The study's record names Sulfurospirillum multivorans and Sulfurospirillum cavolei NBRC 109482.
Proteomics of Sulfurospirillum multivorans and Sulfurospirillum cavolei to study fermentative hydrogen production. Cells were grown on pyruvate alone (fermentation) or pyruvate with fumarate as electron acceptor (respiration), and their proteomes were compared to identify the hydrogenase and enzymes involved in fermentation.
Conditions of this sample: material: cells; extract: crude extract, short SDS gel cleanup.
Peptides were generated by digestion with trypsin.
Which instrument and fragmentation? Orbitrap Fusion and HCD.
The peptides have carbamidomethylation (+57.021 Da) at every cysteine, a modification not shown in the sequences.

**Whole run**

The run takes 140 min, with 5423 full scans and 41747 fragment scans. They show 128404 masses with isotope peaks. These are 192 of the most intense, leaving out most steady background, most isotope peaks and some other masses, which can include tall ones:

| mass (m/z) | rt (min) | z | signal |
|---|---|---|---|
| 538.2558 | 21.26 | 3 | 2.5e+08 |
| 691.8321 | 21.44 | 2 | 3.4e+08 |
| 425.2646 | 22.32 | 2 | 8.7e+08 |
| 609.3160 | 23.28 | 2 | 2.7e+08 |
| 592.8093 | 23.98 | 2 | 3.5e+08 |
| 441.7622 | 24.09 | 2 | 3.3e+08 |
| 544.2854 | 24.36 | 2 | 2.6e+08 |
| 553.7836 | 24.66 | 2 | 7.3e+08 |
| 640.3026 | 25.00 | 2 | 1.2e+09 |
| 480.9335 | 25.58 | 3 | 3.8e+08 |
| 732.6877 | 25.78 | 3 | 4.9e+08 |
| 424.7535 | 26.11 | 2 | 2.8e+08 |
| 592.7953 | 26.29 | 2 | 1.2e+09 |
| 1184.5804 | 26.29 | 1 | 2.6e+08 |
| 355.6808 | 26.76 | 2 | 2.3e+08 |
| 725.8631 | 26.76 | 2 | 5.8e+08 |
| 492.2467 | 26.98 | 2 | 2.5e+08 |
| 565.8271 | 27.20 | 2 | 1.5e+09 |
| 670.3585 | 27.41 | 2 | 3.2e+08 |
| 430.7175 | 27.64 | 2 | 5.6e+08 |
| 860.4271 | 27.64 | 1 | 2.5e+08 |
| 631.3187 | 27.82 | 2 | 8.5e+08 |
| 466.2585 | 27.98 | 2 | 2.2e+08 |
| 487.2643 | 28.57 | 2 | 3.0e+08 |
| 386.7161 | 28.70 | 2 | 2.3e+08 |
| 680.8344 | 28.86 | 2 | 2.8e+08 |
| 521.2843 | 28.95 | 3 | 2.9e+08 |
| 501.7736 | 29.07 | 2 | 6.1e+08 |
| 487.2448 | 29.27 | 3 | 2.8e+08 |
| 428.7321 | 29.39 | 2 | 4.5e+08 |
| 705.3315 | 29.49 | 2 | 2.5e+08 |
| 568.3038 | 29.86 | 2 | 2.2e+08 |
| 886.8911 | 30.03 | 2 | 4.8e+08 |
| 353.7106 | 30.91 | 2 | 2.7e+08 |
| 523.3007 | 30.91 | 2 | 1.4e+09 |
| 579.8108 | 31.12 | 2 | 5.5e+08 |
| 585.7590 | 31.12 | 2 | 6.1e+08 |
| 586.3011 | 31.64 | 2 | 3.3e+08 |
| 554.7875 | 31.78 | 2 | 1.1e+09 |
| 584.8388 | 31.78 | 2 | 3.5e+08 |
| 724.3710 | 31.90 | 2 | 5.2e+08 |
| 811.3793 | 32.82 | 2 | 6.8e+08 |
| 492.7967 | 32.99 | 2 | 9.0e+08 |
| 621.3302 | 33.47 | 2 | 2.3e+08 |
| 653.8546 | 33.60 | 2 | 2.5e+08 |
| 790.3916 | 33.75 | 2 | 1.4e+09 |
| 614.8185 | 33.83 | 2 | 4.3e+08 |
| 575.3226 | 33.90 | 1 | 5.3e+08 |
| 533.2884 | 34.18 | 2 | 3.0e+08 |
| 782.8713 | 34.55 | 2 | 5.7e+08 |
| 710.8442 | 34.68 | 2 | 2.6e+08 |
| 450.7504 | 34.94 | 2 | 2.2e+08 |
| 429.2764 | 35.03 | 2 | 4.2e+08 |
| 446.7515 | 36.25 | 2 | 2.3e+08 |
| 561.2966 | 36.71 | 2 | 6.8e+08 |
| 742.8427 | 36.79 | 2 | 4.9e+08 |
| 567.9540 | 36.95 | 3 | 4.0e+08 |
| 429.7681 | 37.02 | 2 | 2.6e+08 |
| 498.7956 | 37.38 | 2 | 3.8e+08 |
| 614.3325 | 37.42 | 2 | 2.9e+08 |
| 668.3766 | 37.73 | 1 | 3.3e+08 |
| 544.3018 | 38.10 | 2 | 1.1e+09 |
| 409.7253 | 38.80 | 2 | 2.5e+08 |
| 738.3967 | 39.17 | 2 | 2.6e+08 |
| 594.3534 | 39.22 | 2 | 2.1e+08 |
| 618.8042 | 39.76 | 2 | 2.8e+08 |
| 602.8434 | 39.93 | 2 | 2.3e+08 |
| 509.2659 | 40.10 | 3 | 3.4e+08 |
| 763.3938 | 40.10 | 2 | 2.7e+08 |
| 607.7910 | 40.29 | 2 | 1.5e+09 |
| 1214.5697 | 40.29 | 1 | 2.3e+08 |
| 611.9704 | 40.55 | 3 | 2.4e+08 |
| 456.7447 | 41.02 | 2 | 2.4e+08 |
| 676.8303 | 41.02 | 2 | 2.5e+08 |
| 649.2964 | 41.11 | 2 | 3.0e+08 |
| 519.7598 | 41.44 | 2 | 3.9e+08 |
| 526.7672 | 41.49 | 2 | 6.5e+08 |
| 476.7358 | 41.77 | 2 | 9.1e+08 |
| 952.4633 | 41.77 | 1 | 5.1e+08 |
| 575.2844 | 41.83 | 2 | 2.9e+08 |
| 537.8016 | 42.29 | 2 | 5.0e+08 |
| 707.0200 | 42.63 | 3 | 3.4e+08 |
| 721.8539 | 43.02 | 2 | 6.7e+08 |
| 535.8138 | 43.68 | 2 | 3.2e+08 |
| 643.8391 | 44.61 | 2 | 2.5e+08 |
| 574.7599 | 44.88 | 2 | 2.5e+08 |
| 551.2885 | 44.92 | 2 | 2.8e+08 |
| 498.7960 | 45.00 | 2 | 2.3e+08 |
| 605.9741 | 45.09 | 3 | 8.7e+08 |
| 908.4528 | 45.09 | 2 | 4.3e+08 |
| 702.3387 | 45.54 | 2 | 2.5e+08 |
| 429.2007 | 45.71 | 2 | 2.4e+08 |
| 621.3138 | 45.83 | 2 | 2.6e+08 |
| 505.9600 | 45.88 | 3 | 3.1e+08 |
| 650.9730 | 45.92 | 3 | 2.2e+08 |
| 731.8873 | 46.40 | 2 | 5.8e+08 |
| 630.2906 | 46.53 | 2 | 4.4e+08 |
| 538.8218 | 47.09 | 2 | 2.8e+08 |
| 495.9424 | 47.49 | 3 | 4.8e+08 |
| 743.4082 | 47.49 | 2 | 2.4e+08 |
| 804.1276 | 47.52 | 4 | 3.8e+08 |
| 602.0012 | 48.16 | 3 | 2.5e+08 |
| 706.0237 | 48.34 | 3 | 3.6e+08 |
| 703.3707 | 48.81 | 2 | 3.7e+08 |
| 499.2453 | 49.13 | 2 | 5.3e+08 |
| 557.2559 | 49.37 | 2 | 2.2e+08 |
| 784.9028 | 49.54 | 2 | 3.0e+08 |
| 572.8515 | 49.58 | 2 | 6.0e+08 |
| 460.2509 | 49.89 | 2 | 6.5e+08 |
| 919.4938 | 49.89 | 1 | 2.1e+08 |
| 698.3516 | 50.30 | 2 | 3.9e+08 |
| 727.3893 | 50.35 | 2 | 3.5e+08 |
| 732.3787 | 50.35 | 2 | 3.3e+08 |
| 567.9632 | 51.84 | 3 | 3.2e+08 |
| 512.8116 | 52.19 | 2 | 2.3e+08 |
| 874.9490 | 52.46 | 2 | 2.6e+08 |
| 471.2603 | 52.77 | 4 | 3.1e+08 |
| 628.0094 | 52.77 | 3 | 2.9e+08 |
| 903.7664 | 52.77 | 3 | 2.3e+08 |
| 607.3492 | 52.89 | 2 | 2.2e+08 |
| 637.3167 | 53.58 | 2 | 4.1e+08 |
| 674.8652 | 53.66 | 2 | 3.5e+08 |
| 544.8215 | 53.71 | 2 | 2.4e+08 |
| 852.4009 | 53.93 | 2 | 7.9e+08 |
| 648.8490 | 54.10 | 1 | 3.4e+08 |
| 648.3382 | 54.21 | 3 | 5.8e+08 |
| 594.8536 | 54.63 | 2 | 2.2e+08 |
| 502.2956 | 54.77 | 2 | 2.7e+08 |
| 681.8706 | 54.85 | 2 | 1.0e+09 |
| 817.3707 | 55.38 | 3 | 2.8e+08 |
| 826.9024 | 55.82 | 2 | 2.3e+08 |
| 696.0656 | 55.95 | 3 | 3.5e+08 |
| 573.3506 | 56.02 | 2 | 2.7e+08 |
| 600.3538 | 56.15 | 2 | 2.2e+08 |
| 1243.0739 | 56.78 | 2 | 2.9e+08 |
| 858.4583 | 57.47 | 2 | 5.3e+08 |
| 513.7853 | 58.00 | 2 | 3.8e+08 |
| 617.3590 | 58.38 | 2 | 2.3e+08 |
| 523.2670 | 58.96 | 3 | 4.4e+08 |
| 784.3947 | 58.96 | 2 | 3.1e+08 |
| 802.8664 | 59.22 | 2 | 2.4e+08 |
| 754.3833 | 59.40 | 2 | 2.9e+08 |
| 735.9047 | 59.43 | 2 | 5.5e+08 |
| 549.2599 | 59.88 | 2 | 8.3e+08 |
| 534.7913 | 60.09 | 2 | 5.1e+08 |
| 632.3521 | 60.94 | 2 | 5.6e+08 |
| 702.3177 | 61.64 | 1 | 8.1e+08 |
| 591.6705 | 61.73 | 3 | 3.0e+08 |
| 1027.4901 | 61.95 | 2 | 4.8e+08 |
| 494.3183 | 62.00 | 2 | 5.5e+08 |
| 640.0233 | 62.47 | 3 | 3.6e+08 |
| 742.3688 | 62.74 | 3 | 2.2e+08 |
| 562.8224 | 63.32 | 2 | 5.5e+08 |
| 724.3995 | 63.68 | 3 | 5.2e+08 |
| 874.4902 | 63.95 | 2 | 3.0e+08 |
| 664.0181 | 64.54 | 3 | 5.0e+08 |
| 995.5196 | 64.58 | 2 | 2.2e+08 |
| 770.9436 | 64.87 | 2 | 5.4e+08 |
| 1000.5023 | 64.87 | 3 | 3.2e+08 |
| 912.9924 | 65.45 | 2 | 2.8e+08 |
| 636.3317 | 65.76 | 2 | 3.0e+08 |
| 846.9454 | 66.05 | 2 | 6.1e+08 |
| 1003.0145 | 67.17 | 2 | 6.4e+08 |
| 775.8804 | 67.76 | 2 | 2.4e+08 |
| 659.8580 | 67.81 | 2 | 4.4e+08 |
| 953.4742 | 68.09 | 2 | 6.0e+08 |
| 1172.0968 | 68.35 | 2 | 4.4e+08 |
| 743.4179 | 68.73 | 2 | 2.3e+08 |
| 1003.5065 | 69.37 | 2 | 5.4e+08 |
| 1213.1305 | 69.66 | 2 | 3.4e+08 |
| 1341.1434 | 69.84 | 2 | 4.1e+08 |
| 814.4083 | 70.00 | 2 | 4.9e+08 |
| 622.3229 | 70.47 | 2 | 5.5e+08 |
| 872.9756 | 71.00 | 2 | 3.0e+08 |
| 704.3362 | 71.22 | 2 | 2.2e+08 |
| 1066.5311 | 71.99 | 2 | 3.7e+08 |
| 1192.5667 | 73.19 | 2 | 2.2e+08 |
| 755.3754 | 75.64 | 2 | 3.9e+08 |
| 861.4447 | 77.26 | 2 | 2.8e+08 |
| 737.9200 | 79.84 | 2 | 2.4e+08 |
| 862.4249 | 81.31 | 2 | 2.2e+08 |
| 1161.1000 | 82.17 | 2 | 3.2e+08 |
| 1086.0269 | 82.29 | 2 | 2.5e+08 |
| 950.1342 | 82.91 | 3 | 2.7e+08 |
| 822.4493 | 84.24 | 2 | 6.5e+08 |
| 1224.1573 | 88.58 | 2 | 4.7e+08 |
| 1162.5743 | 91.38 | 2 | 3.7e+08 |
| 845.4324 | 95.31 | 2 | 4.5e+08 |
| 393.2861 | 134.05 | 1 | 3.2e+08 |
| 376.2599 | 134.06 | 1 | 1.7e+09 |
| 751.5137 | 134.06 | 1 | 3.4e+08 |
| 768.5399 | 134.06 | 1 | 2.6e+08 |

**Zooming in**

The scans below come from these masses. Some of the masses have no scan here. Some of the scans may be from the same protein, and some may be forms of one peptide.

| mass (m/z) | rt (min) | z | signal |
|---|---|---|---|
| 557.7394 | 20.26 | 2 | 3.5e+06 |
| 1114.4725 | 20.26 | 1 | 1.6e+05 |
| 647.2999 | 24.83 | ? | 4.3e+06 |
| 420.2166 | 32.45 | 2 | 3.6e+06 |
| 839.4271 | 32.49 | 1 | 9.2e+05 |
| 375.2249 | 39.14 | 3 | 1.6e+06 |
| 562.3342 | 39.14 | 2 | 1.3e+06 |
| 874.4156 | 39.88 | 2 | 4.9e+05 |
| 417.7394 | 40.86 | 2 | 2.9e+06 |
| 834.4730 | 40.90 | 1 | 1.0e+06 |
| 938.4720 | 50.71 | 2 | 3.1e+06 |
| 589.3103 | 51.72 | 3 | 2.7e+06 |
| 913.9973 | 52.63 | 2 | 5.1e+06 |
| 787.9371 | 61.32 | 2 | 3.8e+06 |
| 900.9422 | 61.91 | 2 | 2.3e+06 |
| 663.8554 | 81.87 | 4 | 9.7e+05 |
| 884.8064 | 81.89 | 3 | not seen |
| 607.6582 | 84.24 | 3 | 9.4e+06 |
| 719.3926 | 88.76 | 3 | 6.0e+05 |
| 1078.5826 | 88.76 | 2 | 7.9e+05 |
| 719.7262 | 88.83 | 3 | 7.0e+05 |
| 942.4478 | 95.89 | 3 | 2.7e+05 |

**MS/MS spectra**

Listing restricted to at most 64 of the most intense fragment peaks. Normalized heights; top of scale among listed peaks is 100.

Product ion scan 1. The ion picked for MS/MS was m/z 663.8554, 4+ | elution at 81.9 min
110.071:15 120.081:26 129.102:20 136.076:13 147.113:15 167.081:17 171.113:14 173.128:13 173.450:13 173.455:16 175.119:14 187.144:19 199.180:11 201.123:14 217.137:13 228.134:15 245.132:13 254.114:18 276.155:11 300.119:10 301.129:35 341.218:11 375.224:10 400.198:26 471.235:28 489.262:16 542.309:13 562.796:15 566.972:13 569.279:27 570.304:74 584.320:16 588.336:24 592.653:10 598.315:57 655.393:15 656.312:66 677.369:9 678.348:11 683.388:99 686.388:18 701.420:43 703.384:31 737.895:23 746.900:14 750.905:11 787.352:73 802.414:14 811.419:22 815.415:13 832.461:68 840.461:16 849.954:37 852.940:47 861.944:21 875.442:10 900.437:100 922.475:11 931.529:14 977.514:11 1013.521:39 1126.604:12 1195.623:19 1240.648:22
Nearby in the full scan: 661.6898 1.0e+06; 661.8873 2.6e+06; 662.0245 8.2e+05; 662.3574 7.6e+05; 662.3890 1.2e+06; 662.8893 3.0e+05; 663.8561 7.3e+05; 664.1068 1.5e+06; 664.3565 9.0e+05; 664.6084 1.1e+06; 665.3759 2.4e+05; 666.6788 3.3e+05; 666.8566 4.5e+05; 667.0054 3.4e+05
Peptide: YHVAVLPSSPTFLNLILMSGAHER [very strong, 99%]
From: Long-chain-fatty-acid--CoA ligase (SMUL_3180, A0AA86AP88)
Marked peaks: 900.437 = y8; 683.388 = b6; 570.304 = b5; 787.352 = y7; 656.312 = y6; 1013.521 = y9; 849.954 = y15++; 301.129 = b2; 471.235 = b4; 569.279 = y5; 400.198 = b3; 120.081 = immonium F; 1240.648 = y11; 686.388 = PTFLNL internal; 655.393 = a6; 110.071 = immonium H; 228.134 = LN internal; 175.119 = y1; 171.113 = VA internal; 217.137 = LM-CO internal; 566.972 = y15+++; 136.076 = immonium Y; 542.309 = a5; 245.132 = LM internal; 1126.604 = y10; 750.905 = y13++; 341.218 = LNL internal; 677.369 = y12++

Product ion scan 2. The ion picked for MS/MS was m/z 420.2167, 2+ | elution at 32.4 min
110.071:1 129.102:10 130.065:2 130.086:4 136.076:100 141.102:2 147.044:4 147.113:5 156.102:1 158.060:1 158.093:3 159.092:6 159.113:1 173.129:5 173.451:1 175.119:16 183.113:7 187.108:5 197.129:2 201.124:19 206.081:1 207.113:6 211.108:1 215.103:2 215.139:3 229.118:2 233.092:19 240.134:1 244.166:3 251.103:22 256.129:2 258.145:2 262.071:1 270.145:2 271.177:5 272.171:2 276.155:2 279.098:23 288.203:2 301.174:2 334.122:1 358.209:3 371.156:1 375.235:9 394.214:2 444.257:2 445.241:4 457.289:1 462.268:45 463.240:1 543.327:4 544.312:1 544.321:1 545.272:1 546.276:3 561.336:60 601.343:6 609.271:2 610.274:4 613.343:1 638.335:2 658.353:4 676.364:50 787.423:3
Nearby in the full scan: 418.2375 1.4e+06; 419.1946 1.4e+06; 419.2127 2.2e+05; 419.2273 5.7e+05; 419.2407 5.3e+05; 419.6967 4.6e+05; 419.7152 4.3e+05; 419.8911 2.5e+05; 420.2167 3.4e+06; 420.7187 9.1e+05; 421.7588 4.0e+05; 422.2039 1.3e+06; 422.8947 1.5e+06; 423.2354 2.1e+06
Peptide: YDVSSLR [very strong, 99%]
From: Long-chain-fatty-acid--CoA ligase (SMUL_3180, A0AA86AP88)
Marked peaks: 136.076 = immonium Y; 561.336 = y5; 676.364 = y6; 462.268 = y4; 279.098 = b2; 251.103 = a2; 201.124 = SL internal; 175.119 = y1; 375.235 = y3; 183.113 = SL-H2O internal; 271.177 = y2-NH3; 187.108 = VS internal; 173.129 = SL-CO internal; 658.353 = y6-H2O; 445.241 = y4-NH3; 543.327 = y5-H2O; 158.093 = y1-NH3; 358.209 = y3-NH3; 288.203 = y2; 215.103 = DV internal; 444.257 = y4-H2O; 544.312 = y5-NH3; 159.113 = VS-CO internal

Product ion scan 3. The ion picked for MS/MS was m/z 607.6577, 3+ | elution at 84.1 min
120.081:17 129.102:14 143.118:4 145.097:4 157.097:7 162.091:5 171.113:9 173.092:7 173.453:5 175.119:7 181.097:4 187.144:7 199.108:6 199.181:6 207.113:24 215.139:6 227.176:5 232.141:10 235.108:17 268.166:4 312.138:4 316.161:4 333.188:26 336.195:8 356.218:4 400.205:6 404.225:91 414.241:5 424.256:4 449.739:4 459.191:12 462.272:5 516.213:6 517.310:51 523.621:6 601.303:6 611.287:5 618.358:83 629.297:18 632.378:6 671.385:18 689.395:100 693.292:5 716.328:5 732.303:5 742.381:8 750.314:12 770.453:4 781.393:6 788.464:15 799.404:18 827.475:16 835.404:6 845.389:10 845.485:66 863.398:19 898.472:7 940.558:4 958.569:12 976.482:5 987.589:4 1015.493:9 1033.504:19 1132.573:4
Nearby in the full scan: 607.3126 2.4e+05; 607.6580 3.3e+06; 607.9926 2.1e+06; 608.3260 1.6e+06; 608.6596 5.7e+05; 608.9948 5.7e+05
Peptide: no confident match

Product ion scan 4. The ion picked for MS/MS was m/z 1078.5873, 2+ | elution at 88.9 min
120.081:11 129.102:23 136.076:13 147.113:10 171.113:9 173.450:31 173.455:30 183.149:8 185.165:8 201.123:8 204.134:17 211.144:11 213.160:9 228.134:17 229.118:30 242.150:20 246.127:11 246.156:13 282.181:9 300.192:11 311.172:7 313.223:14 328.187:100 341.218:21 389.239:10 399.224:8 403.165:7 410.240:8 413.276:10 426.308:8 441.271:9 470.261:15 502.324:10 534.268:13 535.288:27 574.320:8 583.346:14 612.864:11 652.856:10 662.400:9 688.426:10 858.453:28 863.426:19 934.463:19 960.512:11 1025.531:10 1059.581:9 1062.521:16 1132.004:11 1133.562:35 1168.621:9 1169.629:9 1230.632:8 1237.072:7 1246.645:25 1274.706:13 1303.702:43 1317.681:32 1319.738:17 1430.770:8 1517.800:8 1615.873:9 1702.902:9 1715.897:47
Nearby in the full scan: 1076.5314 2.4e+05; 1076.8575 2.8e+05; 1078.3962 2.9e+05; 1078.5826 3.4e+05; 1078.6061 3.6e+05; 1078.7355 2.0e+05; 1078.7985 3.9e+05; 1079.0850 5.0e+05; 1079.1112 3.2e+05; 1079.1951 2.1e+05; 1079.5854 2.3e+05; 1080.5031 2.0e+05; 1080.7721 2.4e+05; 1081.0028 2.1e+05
Peptide: IDVIPTSLALAQASLESGWGK [very strong, 99%]
From: FlgJ/Bax-like protein (SMUL_0127, A0AA86DY86)
Marked peaks: 328.187 = b3; 1715.897 = y17; 1133.562 = y11; 1317.681 = y13; 229.118 = b2; 858.453 = y17++; 1246.645 = y12; 129.102 = y1-H2O; 934.463 = y9; 863.426 = y8; 204.134 = y2; 1062.521 = y10; 470.261 = PTSLA internal; 583.346 = PTSLAL internal; 534.268 = y5; 211.144 = IP internal; 300.192 = a3; 147.113 = y1; 413.276 = a4; 441.271 = b4; 213.160 = VI internal; 185.165 = VI-CO internal; 183.149 = IP-CO internal; 1517.800 = y15; 399.224 = IPTS internal; 201.123 = a2; 1430.770 = y14
Likely also present: IGAVLSGGNIDVQMLSVIIEK/2 at m/z 1078.60, with 171.113 = b2; 242.150 = b3; 341.218 = b4; 389.239 = y3; 502.324 = y4; 688.426 = y6; 1274.706 = y11; 1615.873 = y15; 1702.902 = y16

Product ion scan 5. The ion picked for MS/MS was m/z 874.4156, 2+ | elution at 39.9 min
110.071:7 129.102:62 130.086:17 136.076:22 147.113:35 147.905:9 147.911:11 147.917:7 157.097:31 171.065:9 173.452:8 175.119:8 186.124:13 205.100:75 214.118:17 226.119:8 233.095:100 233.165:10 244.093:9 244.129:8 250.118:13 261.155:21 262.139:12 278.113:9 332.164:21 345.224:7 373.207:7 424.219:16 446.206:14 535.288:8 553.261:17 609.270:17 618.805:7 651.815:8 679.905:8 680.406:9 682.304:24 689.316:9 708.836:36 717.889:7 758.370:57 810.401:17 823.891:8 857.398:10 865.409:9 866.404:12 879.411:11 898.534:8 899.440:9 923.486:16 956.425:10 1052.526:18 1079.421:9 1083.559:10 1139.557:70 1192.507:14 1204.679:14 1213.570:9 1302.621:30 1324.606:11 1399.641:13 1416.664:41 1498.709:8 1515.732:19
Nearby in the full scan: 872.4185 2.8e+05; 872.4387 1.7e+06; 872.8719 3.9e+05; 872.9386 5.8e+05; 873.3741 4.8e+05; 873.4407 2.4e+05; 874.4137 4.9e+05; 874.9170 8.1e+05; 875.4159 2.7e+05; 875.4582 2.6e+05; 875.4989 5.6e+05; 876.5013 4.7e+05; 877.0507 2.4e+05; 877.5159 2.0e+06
Peptide: TMVNYSELKEEYNK [very strong, 99%]
From: FlgJ/Bax-like protein (SMUL_0127, A0AA86DY86)
Marked peaks: 233.095 = b2; 205.100 = a2; 1139.557 = y9; 129.102 = y1-H2O; 758.370 = y12++; 1416.664 = y11; 708.836 = y11++; 147.113 = y1; 1302.621 = y10; 682.304 = y5; 136.076 = immonium Y; 261.155 = y2; 332.164 = b3; 1515.732 = y12; 1052.526 = y8; 609.270 = b5; 130.086 = y1-NH3; 214.118 = VN internal; 553.261 = y4; 810.401 = y6; 923.486 = y7; 424.219 = y3; 446.206 = b4; 186.124 = VN-CO internal; 250.118 = NY-CO internal; 1399.641 = y11-NH3; 1324.606 = b11; 278.113 = NY internal; 865.409 = parent-H2O++; 651.815 = y10++; 1498.709 = y12-NH3; 823.891 = y13++; 244.129 = y2-NH3

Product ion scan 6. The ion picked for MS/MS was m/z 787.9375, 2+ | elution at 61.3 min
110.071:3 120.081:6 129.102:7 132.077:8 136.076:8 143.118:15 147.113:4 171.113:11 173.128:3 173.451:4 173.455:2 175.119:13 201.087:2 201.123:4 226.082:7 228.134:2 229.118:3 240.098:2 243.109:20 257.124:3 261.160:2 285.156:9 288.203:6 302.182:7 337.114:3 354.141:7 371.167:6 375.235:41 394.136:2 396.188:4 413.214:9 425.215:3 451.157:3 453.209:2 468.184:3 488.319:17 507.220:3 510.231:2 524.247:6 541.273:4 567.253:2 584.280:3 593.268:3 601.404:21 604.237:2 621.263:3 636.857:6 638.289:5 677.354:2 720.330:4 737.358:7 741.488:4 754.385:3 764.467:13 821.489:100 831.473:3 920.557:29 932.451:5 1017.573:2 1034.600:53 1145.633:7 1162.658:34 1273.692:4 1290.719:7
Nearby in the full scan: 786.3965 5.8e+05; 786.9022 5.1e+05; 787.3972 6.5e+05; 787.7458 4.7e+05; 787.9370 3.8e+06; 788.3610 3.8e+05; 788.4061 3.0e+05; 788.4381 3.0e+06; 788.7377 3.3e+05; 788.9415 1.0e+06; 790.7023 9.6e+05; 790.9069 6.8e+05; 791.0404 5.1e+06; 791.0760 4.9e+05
Peptide: GLNQQNVGYLISLR [very strong, 99%]
From: FlgJ/Bax-like protein (SMUL_0127, A0AA86DY86)
Marked peaks: 821.489 = y7; 1034.600 = y9; 375.235 = y3; 1162.658 = y10; 920.557 = y8; 601.404 = y5; 243.109 = NQ internal; 488.319 = y4; 143.118 = a2; 764.467 = y6; 175.119 = y1; 171.113 = b2; 285.156 = b3; 413.214 = b4; 136.076 = immonium Y; 1290.719 = y11; 737.358 = b7-NH3; 1145.633 = y10-NH3; 636.857 = y11-H2O++; 288.203 = y2; 371.167 = NQQ internal; 524.247 = b5-NH3; 638.289 = b6-NH3; 201.123 = IS internal; 1273.692 = y11-NH3; 396.188 = b4-NH3; 541.273 = b5; 257.124 = QQ internal; 754.385 = b7; 173.128 = IS-CO internal; 228.134 = LN internal; 1017.573 = y9-NH3

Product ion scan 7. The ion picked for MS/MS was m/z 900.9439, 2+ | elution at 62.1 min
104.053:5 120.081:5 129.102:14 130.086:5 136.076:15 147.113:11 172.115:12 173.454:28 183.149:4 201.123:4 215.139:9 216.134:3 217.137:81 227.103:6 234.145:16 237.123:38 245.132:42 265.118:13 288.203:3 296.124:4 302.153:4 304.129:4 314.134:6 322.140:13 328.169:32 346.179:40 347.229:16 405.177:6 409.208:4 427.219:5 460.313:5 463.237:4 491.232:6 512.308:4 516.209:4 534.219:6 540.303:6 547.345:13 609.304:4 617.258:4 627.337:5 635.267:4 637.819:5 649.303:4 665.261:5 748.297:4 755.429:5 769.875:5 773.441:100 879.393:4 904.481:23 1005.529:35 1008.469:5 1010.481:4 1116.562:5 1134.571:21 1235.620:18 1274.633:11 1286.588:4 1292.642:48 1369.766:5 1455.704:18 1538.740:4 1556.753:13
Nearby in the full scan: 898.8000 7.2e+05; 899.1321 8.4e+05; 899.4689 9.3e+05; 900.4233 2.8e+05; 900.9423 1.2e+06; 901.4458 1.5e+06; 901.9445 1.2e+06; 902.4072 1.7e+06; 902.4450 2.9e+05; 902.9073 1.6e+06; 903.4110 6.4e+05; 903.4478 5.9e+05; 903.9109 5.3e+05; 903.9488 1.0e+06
Peptide: MITYGTETMPESLLSK [very strong, 99%]
From: Long-chain-fatty-acid--CoA ligase (SMUL_3180, A0AA86AP88)
Marked peaks: 773.441 = y7; 217.137 = a2; 1292.642 = y12; 245.132 = b2; 346.179 = b3; 237.123 = TY-CO internal; 1005.529 = y9; 328.169 = b3-H2O; 904.481 = y8; 1134.571 = y10; 1455.704 = y13; 1235.620 = y11; 234.145 = y2; 347.229 = y3; 136.076 = immonium Y; 129.102 = y1-H2O; 265.118 = TY internal; 547.345 = y5; 1556.753 = y14; 322.140 = TYG internal; 1274.633 = y12-H2O; 147.113 = y1; 215.139 = IT internal; 540.303 = PESLL internal; 227.103 = PE internal; 314.134 = PES internal; 491.232 = b4-H2O; 460.313 = y4; 104.053 = immonium M; 130.086 = y1-NH3; 427.219 = PESL internal; 769.875 = y14-H2O++; 1116.562 = y10-H2O; 637.819 = y12-H2O++; 755.429 = y7-H2O; 627.337 = PESLLS internal; 879.393 = b8-H2O; 649.303 = b6-H2O; 304.129 = TYG-H2O internal; 201.123 = SL internal; 1538.740 = y14-H2O; 296.124 = PES-H2O internal; 609.304 = y11-H2O++; 216.134 = y2-H2O

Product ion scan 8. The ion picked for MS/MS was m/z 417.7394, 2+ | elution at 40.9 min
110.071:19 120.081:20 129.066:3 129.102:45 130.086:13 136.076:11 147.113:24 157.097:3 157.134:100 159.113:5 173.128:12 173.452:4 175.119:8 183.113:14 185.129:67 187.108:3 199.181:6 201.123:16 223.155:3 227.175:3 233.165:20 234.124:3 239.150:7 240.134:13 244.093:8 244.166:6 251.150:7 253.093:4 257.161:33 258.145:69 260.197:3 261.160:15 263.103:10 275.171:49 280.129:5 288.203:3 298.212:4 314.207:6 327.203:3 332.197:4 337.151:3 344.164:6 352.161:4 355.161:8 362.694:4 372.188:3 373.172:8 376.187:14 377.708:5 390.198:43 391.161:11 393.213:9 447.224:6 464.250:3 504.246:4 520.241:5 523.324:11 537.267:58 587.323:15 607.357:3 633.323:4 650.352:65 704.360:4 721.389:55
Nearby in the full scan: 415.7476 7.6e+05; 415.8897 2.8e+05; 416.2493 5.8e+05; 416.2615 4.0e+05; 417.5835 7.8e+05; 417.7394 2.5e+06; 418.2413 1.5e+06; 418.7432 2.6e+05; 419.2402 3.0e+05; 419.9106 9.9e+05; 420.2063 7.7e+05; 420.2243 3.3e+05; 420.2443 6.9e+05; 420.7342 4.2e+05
Peptide: LALFDQK [very strong, 99%]
From: Long-chain-fatty-acid--CoA ligase (SMUL_3180, A0AA86AP88)
Marked peaks: 157.134 = a2; 258.145 = y2-NH3; 185.129 = b2; 650.352 = y5; 537.267 = y4; 721.389 = y6; 275.171 = y2; 129.102 = y1-H2O; 390.198 = y3; 257.161 = y2-H2O; 147.113 = y1; 120.081 = immonium F; 233.165 = LF-CO internal; 261.160 = LF internal; 376.187 = LFD internal; 130.086 = y1-NH3; 391.161 = FDQ internal; 263.103 = FD internal; 244.093 = DQ internal; 373.172 = y3-NH3; 447.224 = ALFD internal; 520.241 = y4-NH3; 504.246 = LFDQ internal; 633.323 = y5-NH3; 332.197 = ALF internal; 298.212 = b3; 704.360 = y6-NH3; 372.188 = y3-H2O

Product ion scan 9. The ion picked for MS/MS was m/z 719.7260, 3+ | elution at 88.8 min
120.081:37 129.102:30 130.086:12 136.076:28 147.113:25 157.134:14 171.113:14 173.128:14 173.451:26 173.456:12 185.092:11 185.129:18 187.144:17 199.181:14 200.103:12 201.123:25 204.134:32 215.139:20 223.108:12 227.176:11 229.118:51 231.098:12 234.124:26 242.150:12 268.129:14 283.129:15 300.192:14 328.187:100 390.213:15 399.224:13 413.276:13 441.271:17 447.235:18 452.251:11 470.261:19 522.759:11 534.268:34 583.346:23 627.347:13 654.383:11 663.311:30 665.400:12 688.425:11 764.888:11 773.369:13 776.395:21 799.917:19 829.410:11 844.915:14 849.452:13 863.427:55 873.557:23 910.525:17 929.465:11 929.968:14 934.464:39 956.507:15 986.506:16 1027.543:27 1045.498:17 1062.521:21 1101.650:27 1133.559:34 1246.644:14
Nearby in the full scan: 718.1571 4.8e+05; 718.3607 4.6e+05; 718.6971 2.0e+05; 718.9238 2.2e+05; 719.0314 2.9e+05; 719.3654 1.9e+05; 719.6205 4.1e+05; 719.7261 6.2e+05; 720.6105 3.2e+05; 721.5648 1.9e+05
Peptide: IDVIPTSLALAQASLESGWGK via the M+1 peak [very strong, 99%]
From: FlgJ/Bax-like protein (SMUL_0127, A0AA86DY86)
Marked peaks: 328.187 = b3; 863.427 = y8; 229.118 = b2; 934.464 = y9; 534.268 = y5; 1133.559 = y11; 204.134 = y2; 663.311 = y6; 129.102 = y1-H2O; 147.113 = y1; 201.123 = a2; 583.346 = PTSLAL internal; 1062.521 = y10; 776.395 = y7; 470.261 = PTSLA internal; 185.129 = LA internal; 447.235 = y4; 910.525 = b9; 441.271 = b4; 1045.498 = y10-NH3; 390.213 = y3; 300.192 = a3; 1246.644 = y12; 157.134 = LA-CO internal; 413.276 = a4; 399.224 = IPTS internal; 849.452 = y17-H2O++; 130.086 = y1-NH3; 200.103 = AQ internal; 522.759 = y10-H2O++

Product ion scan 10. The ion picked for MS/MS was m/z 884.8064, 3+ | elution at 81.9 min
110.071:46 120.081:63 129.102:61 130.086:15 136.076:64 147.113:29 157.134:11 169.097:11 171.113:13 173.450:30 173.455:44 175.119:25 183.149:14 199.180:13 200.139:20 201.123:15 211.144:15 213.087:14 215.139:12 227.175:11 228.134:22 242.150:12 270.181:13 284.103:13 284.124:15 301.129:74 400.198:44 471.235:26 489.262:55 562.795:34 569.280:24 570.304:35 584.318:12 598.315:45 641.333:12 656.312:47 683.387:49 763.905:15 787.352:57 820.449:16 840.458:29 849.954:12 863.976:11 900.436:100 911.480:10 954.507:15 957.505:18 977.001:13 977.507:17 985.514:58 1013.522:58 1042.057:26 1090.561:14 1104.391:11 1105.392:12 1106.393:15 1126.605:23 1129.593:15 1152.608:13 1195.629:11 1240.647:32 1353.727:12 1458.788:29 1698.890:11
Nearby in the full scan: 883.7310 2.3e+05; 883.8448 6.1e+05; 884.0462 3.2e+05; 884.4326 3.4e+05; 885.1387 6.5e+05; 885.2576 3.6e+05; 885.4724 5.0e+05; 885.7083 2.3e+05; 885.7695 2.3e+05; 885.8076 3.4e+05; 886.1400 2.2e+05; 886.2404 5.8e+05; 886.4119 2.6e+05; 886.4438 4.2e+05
The same neutral mass as scan 1, at another charge and at about the same time. The peaks in common include that scan's y5, y6, y7, y8, y9, y10, y11 and y15++.
Peptide: YHVAVLPSSPTFLNLILMSGAHER [very strong, 99%]
From: Long-chain-fatty-acid--CoA ligase (SMUL_3180, A0AA86AP88)
Marked peaks: 900.436 = y8; 301.129 = b2; 136.076 = immonium Y; 120.081 = immonium F; 985.514 = y18++; 1013.522 = y9; 787.352 = y7; 683.387 = b6; 656.312 = y6; 110.071 = immonium H; 400.198 = b3; 570.304 = b5; 1240.647 = y11; 1042.057 = y19++; 471.235 = b4; 175.119 = y1; 569.280 = y5; 1126.605 = y10; 228.134 = LN internal; 200.139 = LN-CO internal; 977.507 = y18-NH3++ M+1; 820.449 = b15++; 211.144 = LP internal; 763.905 = b14++; 954.507 = b9; 183.149 = LP-CO internal; 171.113 = VA internal; 1152.608 = b11; 977.001 = y18-NH3++; 199.180 = LI-CO internal; 270.181 = VAV internal; 1353.727 = y12; 849.954 = y15++; 641.333 = b12-H2O++; 227.175 = LI internal; 1698.890 = y15

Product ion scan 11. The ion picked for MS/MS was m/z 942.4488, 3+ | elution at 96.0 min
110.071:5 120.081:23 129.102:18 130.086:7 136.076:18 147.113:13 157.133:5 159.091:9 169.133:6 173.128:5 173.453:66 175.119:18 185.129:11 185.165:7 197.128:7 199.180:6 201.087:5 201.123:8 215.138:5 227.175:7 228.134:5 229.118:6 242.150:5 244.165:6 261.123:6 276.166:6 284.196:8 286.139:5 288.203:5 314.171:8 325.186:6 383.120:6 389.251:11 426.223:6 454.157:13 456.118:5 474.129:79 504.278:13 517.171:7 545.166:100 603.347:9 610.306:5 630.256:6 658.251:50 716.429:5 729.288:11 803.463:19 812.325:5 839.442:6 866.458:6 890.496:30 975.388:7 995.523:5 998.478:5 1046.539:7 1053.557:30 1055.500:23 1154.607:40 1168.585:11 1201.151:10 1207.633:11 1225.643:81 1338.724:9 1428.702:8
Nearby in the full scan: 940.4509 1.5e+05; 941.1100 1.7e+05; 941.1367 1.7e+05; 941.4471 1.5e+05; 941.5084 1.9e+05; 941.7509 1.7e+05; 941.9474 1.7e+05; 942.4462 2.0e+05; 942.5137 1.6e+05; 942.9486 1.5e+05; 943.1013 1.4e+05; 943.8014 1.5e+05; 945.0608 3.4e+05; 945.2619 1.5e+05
Peptide: unidentified

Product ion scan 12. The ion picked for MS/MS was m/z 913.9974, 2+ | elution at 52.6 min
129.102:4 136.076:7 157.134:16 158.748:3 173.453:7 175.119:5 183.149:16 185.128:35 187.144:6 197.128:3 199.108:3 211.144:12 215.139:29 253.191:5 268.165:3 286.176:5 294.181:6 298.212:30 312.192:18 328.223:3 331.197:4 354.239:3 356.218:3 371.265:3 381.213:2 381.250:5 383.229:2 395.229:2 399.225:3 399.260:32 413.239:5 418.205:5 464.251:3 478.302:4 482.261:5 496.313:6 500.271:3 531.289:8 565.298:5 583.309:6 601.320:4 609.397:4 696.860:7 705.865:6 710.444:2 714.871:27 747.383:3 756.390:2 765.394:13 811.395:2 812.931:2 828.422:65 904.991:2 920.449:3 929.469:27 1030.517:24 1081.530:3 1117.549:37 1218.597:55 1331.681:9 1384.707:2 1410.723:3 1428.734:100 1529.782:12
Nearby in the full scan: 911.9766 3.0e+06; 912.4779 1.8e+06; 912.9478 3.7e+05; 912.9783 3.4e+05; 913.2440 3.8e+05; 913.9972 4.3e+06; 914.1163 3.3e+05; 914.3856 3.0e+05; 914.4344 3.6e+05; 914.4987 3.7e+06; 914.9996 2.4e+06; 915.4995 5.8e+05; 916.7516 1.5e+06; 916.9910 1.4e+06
Peptide: AIITPITSTTPAEINER [very strong, 99%]
From: Long-chain-fatty-acid--CoA ligase (SMUL_3180, A0AA86AP88)
Marked peaks: 1428.734 = y13; 828.422 = y7; 1218.597 = y11; 1117.549 = y10; 185.128 = b2; 399.260 = b4; 298.212 = b3; 215.139 = IT internal; 714.871 = y13++; 929.469 = y8; 1030.517 = y9; 312.192 = ITP internal; 157.134 = a2; 183.149 = PI-CO internal; 765.394 = y14++; 211.144 = PI internal; 1529.782 = y14; 1331.681 = y12; 531.289 = y4; 294.181 = ITP-H2O internal; 187.144 = IT-CO internal; 496.313 = b5; 705.865 = y13-H2O++; 381.250 = b4-H2O; 175.119 = y1; 418.205 = y3; 413.239 = TPIT internal; 478.302 = b5-H2O; 609.397 = b6; 601.320 = PITSTT internal; 500.271 = PITST internal; 328.223 = IIT internal; 399.225 = PITS internal; 371.265 = a4; 199.108 = TP internal; 1410.723 = y13-H2O; 197.128 = IT-H2O internal; 811.395 = y7-NH3; 904.991 = parent-H2O++; 812.931 = y15-H2O++; 756.390 = y14-H2O++; 710.444 = b7

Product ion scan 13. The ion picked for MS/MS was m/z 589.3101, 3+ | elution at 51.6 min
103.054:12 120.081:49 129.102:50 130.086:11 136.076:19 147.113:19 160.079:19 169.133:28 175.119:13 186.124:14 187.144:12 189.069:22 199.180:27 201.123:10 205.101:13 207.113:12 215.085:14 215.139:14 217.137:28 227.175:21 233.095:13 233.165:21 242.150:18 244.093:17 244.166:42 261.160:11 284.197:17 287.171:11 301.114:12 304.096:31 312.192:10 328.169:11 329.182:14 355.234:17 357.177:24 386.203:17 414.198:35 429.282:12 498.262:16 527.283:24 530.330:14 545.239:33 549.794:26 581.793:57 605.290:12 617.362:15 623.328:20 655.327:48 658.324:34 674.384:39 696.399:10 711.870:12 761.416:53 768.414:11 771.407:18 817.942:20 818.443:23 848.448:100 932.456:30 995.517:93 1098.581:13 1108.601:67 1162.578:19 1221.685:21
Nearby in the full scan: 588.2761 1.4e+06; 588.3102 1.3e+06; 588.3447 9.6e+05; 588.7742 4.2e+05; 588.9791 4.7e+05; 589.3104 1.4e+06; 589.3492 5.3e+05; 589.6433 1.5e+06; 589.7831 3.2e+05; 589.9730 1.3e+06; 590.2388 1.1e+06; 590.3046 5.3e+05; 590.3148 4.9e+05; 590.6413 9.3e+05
Peptide: MGDAGLILFSSGSTGKPK [very strong, 99%]
From: Long-chain-fatty-acid--CoA ligase (SMUL_3180, A0AA86AP88)
Marked peaks: 848.448 = y9; 995.517 = y10; 1108.601 = y11; 761.416 = y8; 129.102 = y1-H2O; 120.081 = immonium F; 244.166 = y2; 674.384 = y7; 658.324 = b7; 545.239 = b6; 304.096 = b3; 199.180 = LI-CO internal; 357.177 = DAGL internal; 818.443 = y17++ M+1; 189.069 = b2; 233.165 = LF-CO internal; 1221.685 = y12; 227.175 = LI internal; 817.942 = y17++; 147.113 = y1; 771.407 = b8; 242.150 = AGL internal; 244.093 = GDA internal; 284.197 = GLI internal; 355.234 = y3-NH3; 498.262 = y10++; 617.362 = y6; 329.182 = y7-NH3++; 186.124 = GK internal; 530.330 = y5; 301.114 = GDAG internal; 429.282 = y4; 261.160 = LF internal; 130.086 = y1-NH3; 287.171 = TGK internal; 696.399 = y14++

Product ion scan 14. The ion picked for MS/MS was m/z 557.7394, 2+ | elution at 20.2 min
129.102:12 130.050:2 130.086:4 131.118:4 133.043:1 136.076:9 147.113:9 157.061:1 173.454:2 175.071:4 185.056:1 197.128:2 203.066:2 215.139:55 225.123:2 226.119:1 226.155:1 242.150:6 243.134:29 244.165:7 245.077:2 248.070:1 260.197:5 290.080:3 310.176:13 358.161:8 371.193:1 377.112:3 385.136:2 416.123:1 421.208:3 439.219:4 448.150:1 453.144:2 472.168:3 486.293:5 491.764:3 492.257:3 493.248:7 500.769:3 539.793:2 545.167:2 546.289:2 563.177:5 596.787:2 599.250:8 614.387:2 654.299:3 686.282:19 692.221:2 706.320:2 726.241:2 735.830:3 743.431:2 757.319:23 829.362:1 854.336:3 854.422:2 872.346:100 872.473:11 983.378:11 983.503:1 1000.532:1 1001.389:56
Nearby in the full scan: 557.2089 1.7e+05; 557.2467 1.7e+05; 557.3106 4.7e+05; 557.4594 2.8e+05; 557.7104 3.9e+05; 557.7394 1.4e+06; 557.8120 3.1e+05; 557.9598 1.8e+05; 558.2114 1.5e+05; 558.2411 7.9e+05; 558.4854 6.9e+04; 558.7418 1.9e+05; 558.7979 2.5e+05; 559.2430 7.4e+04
Peptide: IEDASCEYK [very strong, 99%]
From: Long-chain-fatty-acid--CoA ligase (SMUL_3180, A0AA86AP88)
Marked peaks: 872.346 = y7; 1001.389 = y8; 215.139 = a2; 243.134 = b2; 757.319 = y6; 686.282 = y5; 310.176 = y2; 129.102 = y1-H2O; 983.378 = y8-H2O; 147.113 = y1; 136.076 = immonium Y; 599.250 = y4; 358.161 = b3; 439.219 = y3; 130.086 = y1-NH3; 377.112 = SCE internal; 854.336 = y7-H2O; 421.208 = y3-H2O; 290.080 = CE internal; 225.123 = b2-H2O; 245.077 = ED internal; 453.144 = CEY internal; 448.150 = ASCE internal; 248.070 = SC internal; 133.043 = immonium C(cam)
Likely also present: IQEEKPEIK/2 at m/z 557.31, with 242.150 = b2; 260.197 = y2; 371.193 = b3; 486.293 = y4; 614.387 = y5; 743.431 = y6; 854.422 = b7; 872.473 = y7; 1000.532 = y8

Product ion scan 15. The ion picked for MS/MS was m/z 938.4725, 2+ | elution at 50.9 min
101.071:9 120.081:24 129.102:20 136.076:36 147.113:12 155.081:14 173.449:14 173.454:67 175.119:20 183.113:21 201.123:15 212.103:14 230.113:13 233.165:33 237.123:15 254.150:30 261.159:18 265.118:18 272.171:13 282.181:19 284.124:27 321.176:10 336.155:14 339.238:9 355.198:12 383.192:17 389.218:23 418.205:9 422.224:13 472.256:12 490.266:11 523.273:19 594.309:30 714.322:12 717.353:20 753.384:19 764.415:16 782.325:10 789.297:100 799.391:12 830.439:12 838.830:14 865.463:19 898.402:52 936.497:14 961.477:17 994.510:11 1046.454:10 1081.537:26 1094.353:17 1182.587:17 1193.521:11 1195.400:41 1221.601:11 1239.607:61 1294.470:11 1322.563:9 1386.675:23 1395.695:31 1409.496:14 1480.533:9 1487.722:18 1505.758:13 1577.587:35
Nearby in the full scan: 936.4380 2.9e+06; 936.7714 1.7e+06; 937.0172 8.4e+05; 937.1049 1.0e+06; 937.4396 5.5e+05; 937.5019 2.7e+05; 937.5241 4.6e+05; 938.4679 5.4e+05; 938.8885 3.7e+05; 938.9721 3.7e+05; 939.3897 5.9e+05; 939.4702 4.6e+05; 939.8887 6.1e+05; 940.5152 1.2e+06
Peptide: FLQTFGTSETGIATTSSK [very strong, 99%]
From: Long-chain-fatty-acid--CoA ligase (SMUL_3180, A0AA86AP88)
Marked peaks: 1239.607 = y13; 233.165 = a2; 594.309 = y6; 1081.537 = y11; 120.081 = immonium F; 389.218 = b3; 1386.675 = y14; 129.102 = y1-H2O; 523.273 = y5; 865.463 = y9; 261.159 = b2; 1487.722 = y15; 1182.587 = y12; 764.415 = y8; 422.224 = y4; 472.256 = b4-H2O; 147.113 = y1; 799.391 = y16-H2O++; 490.266 = b4; 994.510 = y10; 1221.601 = y13-H2O; 321.176 = y3; 101.071 = immonium Q

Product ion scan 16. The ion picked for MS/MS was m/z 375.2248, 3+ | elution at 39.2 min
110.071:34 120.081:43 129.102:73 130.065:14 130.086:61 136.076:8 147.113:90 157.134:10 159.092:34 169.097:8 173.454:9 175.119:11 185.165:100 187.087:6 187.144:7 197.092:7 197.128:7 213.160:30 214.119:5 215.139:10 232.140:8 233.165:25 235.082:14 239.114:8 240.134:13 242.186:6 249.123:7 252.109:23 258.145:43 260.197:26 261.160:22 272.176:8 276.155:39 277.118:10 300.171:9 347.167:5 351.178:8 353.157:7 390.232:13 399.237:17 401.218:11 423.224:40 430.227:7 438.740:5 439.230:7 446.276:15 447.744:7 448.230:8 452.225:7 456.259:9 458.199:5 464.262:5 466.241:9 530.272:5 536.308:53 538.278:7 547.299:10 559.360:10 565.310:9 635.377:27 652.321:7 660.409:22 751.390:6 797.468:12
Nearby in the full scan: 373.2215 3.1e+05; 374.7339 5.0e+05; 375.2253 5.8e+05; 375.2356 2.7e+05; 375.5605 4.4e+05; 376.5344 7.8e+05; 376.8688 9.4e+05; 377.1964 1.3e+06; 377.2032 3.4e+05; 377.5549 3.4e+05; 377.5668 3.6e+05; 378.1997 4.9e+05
Peptide: IVNHTLWLK [very strong, 99%]
From: Long-chain-fatty-acid--CoA ligase (SMUL_3180, A0AA86AP88)
Marked peaks: 185.165 = a2; 147.113 = y1; 129.102 = y1-H2O; 130.086 = y1-NH3; 110.071 = immonium H; 159.092 = immonium W; 213.160 = b2; 260.197 = y2; 252.109 = NH internal; 660.409 = y5; 399.237 = y6++; 446.276 = y3; 390.232 = y6-H2O++; 797.468 = y6; 401.218 = TLW internal; 559.360 = y4; 215.139 = TL internal; 547.299 = b5-H2O; 456.259 = y7++; 565.310 = b5; 300.171 = LW internal; 466.241 = NHTL internal; 351.178 = VNH internal; 272.176 = LW-CO internal; 239.114 = HT internal; 447.744 = y7-NH3++; 452.225 = VNHT internal; 187.144 = TL-CO internal; 197.128 = TL-H2O internal; 353.157 = NHT internal; 538.278 = HTLW internal; 242.186 = y2-H2O; 464.262 = b4; 214.119 = VN internal

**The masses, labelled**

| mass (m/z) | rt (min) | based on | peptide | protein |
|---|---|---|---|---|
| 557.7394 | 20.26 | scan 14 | IEDASCEYK | Long-chain-fatty-acid--CoA ligase (A0AA86AP88) |
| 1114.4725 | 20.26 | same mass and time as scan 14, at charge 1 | IEDASCEYK | Long-chain-fatty-acid--CoA ligase (A0AA86AP88) |
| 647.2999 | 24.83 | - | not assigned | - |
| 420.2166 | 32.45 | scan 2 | YDVSSLR | Long-chain-fatty-acid--CoA ligase (A0AA86AP88) |
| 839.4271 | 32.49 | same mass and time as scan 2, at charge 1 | YDVSSLR | Long-chain-fatty-acid--CoA ligase (A0AA86AP88) |
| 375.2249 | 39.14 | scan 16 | IVNHTLWLK | Long-chain-fatty-acid--CoA ligase (A0AA86AP88) |
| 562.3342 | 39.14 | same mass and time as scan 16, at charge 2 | IVNHTLWLK | Long-chain-fatty-acid--CoA ligase (A0AA86AP88) |
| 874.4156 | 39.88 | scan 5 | TMVNYSELKEEYNK | FlgJ/Bax-like protein (A0AA86DY86) |
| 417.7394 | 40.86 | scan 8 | LALFDQK | Long-chain-fatty-acid--CoA ligase (A0AA86AP88) |
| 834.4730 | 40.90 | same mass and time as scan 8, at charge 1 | LALFDQK | Long-chain-fatty-acid--CoA ligase (A0AA86AP88) |
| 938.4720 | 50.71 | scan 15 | FLQTFGTSETGIATTSSK | Long-chain-fatty-acid--CoA ligase (A0AA86AP88) |
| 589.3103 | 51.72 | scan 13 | MGDAGLILFSSGSTGKPK | Long-chain-fatty-acid--CoA ligase (A0AA86AP88) |
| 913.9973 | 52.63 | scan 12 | AIITPITSTTPAEINER | Long-chain-fatty-acid--CoA ligase (A0AA86AP88) |
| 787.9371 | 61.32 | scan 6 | GLNQQNVGYLISLR | FlgJ/Bax-like protein (A0AA86DY86) |
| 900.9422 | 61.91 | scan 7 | MITYGTETMPESLLSK | Long-chain-fatty-acid--CoA ligase (A0AA86AP88) |
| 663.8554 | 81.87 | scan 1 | YHVAVLPSSPTFLNLILMSGAHER | Long-chain-fatty-acid--CoA ligase (A0AA86AP88) |
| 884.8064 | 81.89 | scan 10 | YHVAVLPSSPTFLNLILMSGAHER | Long-chain-fatty-acid--CoA ligase (A0AA86AP88) |
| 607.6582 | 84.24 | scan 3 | not assigned | - |
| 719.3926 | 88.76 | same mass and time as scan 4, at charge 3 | IDVIPTSLALAQASLESGWGK | FlgJ/Bax-like protein (A0AA86DY86) |
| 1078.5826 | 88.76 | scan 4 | IDVIPTSLALAQASLESGWGK | FlgJ/Bax-like protein (A0AA86DY86) |
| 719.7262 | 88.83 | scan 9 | IDVIPTSLALAQASLESGWGK via the M+1 peak | FlgJ/Bax-like protein (A0AA86DY86) |
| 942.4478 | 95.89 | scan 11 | not assigned | - |

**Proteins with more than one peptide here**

- Scans 1, 2, 7, 8, 10, 12, 13, 14, 15 and 16: 9 peptides of Long-chain-fatty-acid--CoA ligase (SMUL_3180, A0AA86AP88). These scans cover residues 5-11, 70-86, 124-141, 207-253, 263-280 and 289-306 of its 444 residues.
- Scans 4, 5, 6 and 9: 3 peptides of FlgJ/Bax-like protein (SMUL_0127, A0AA86DY86). These scans cover residues 77-90, 108-128 and 210-223 of its 239 residues.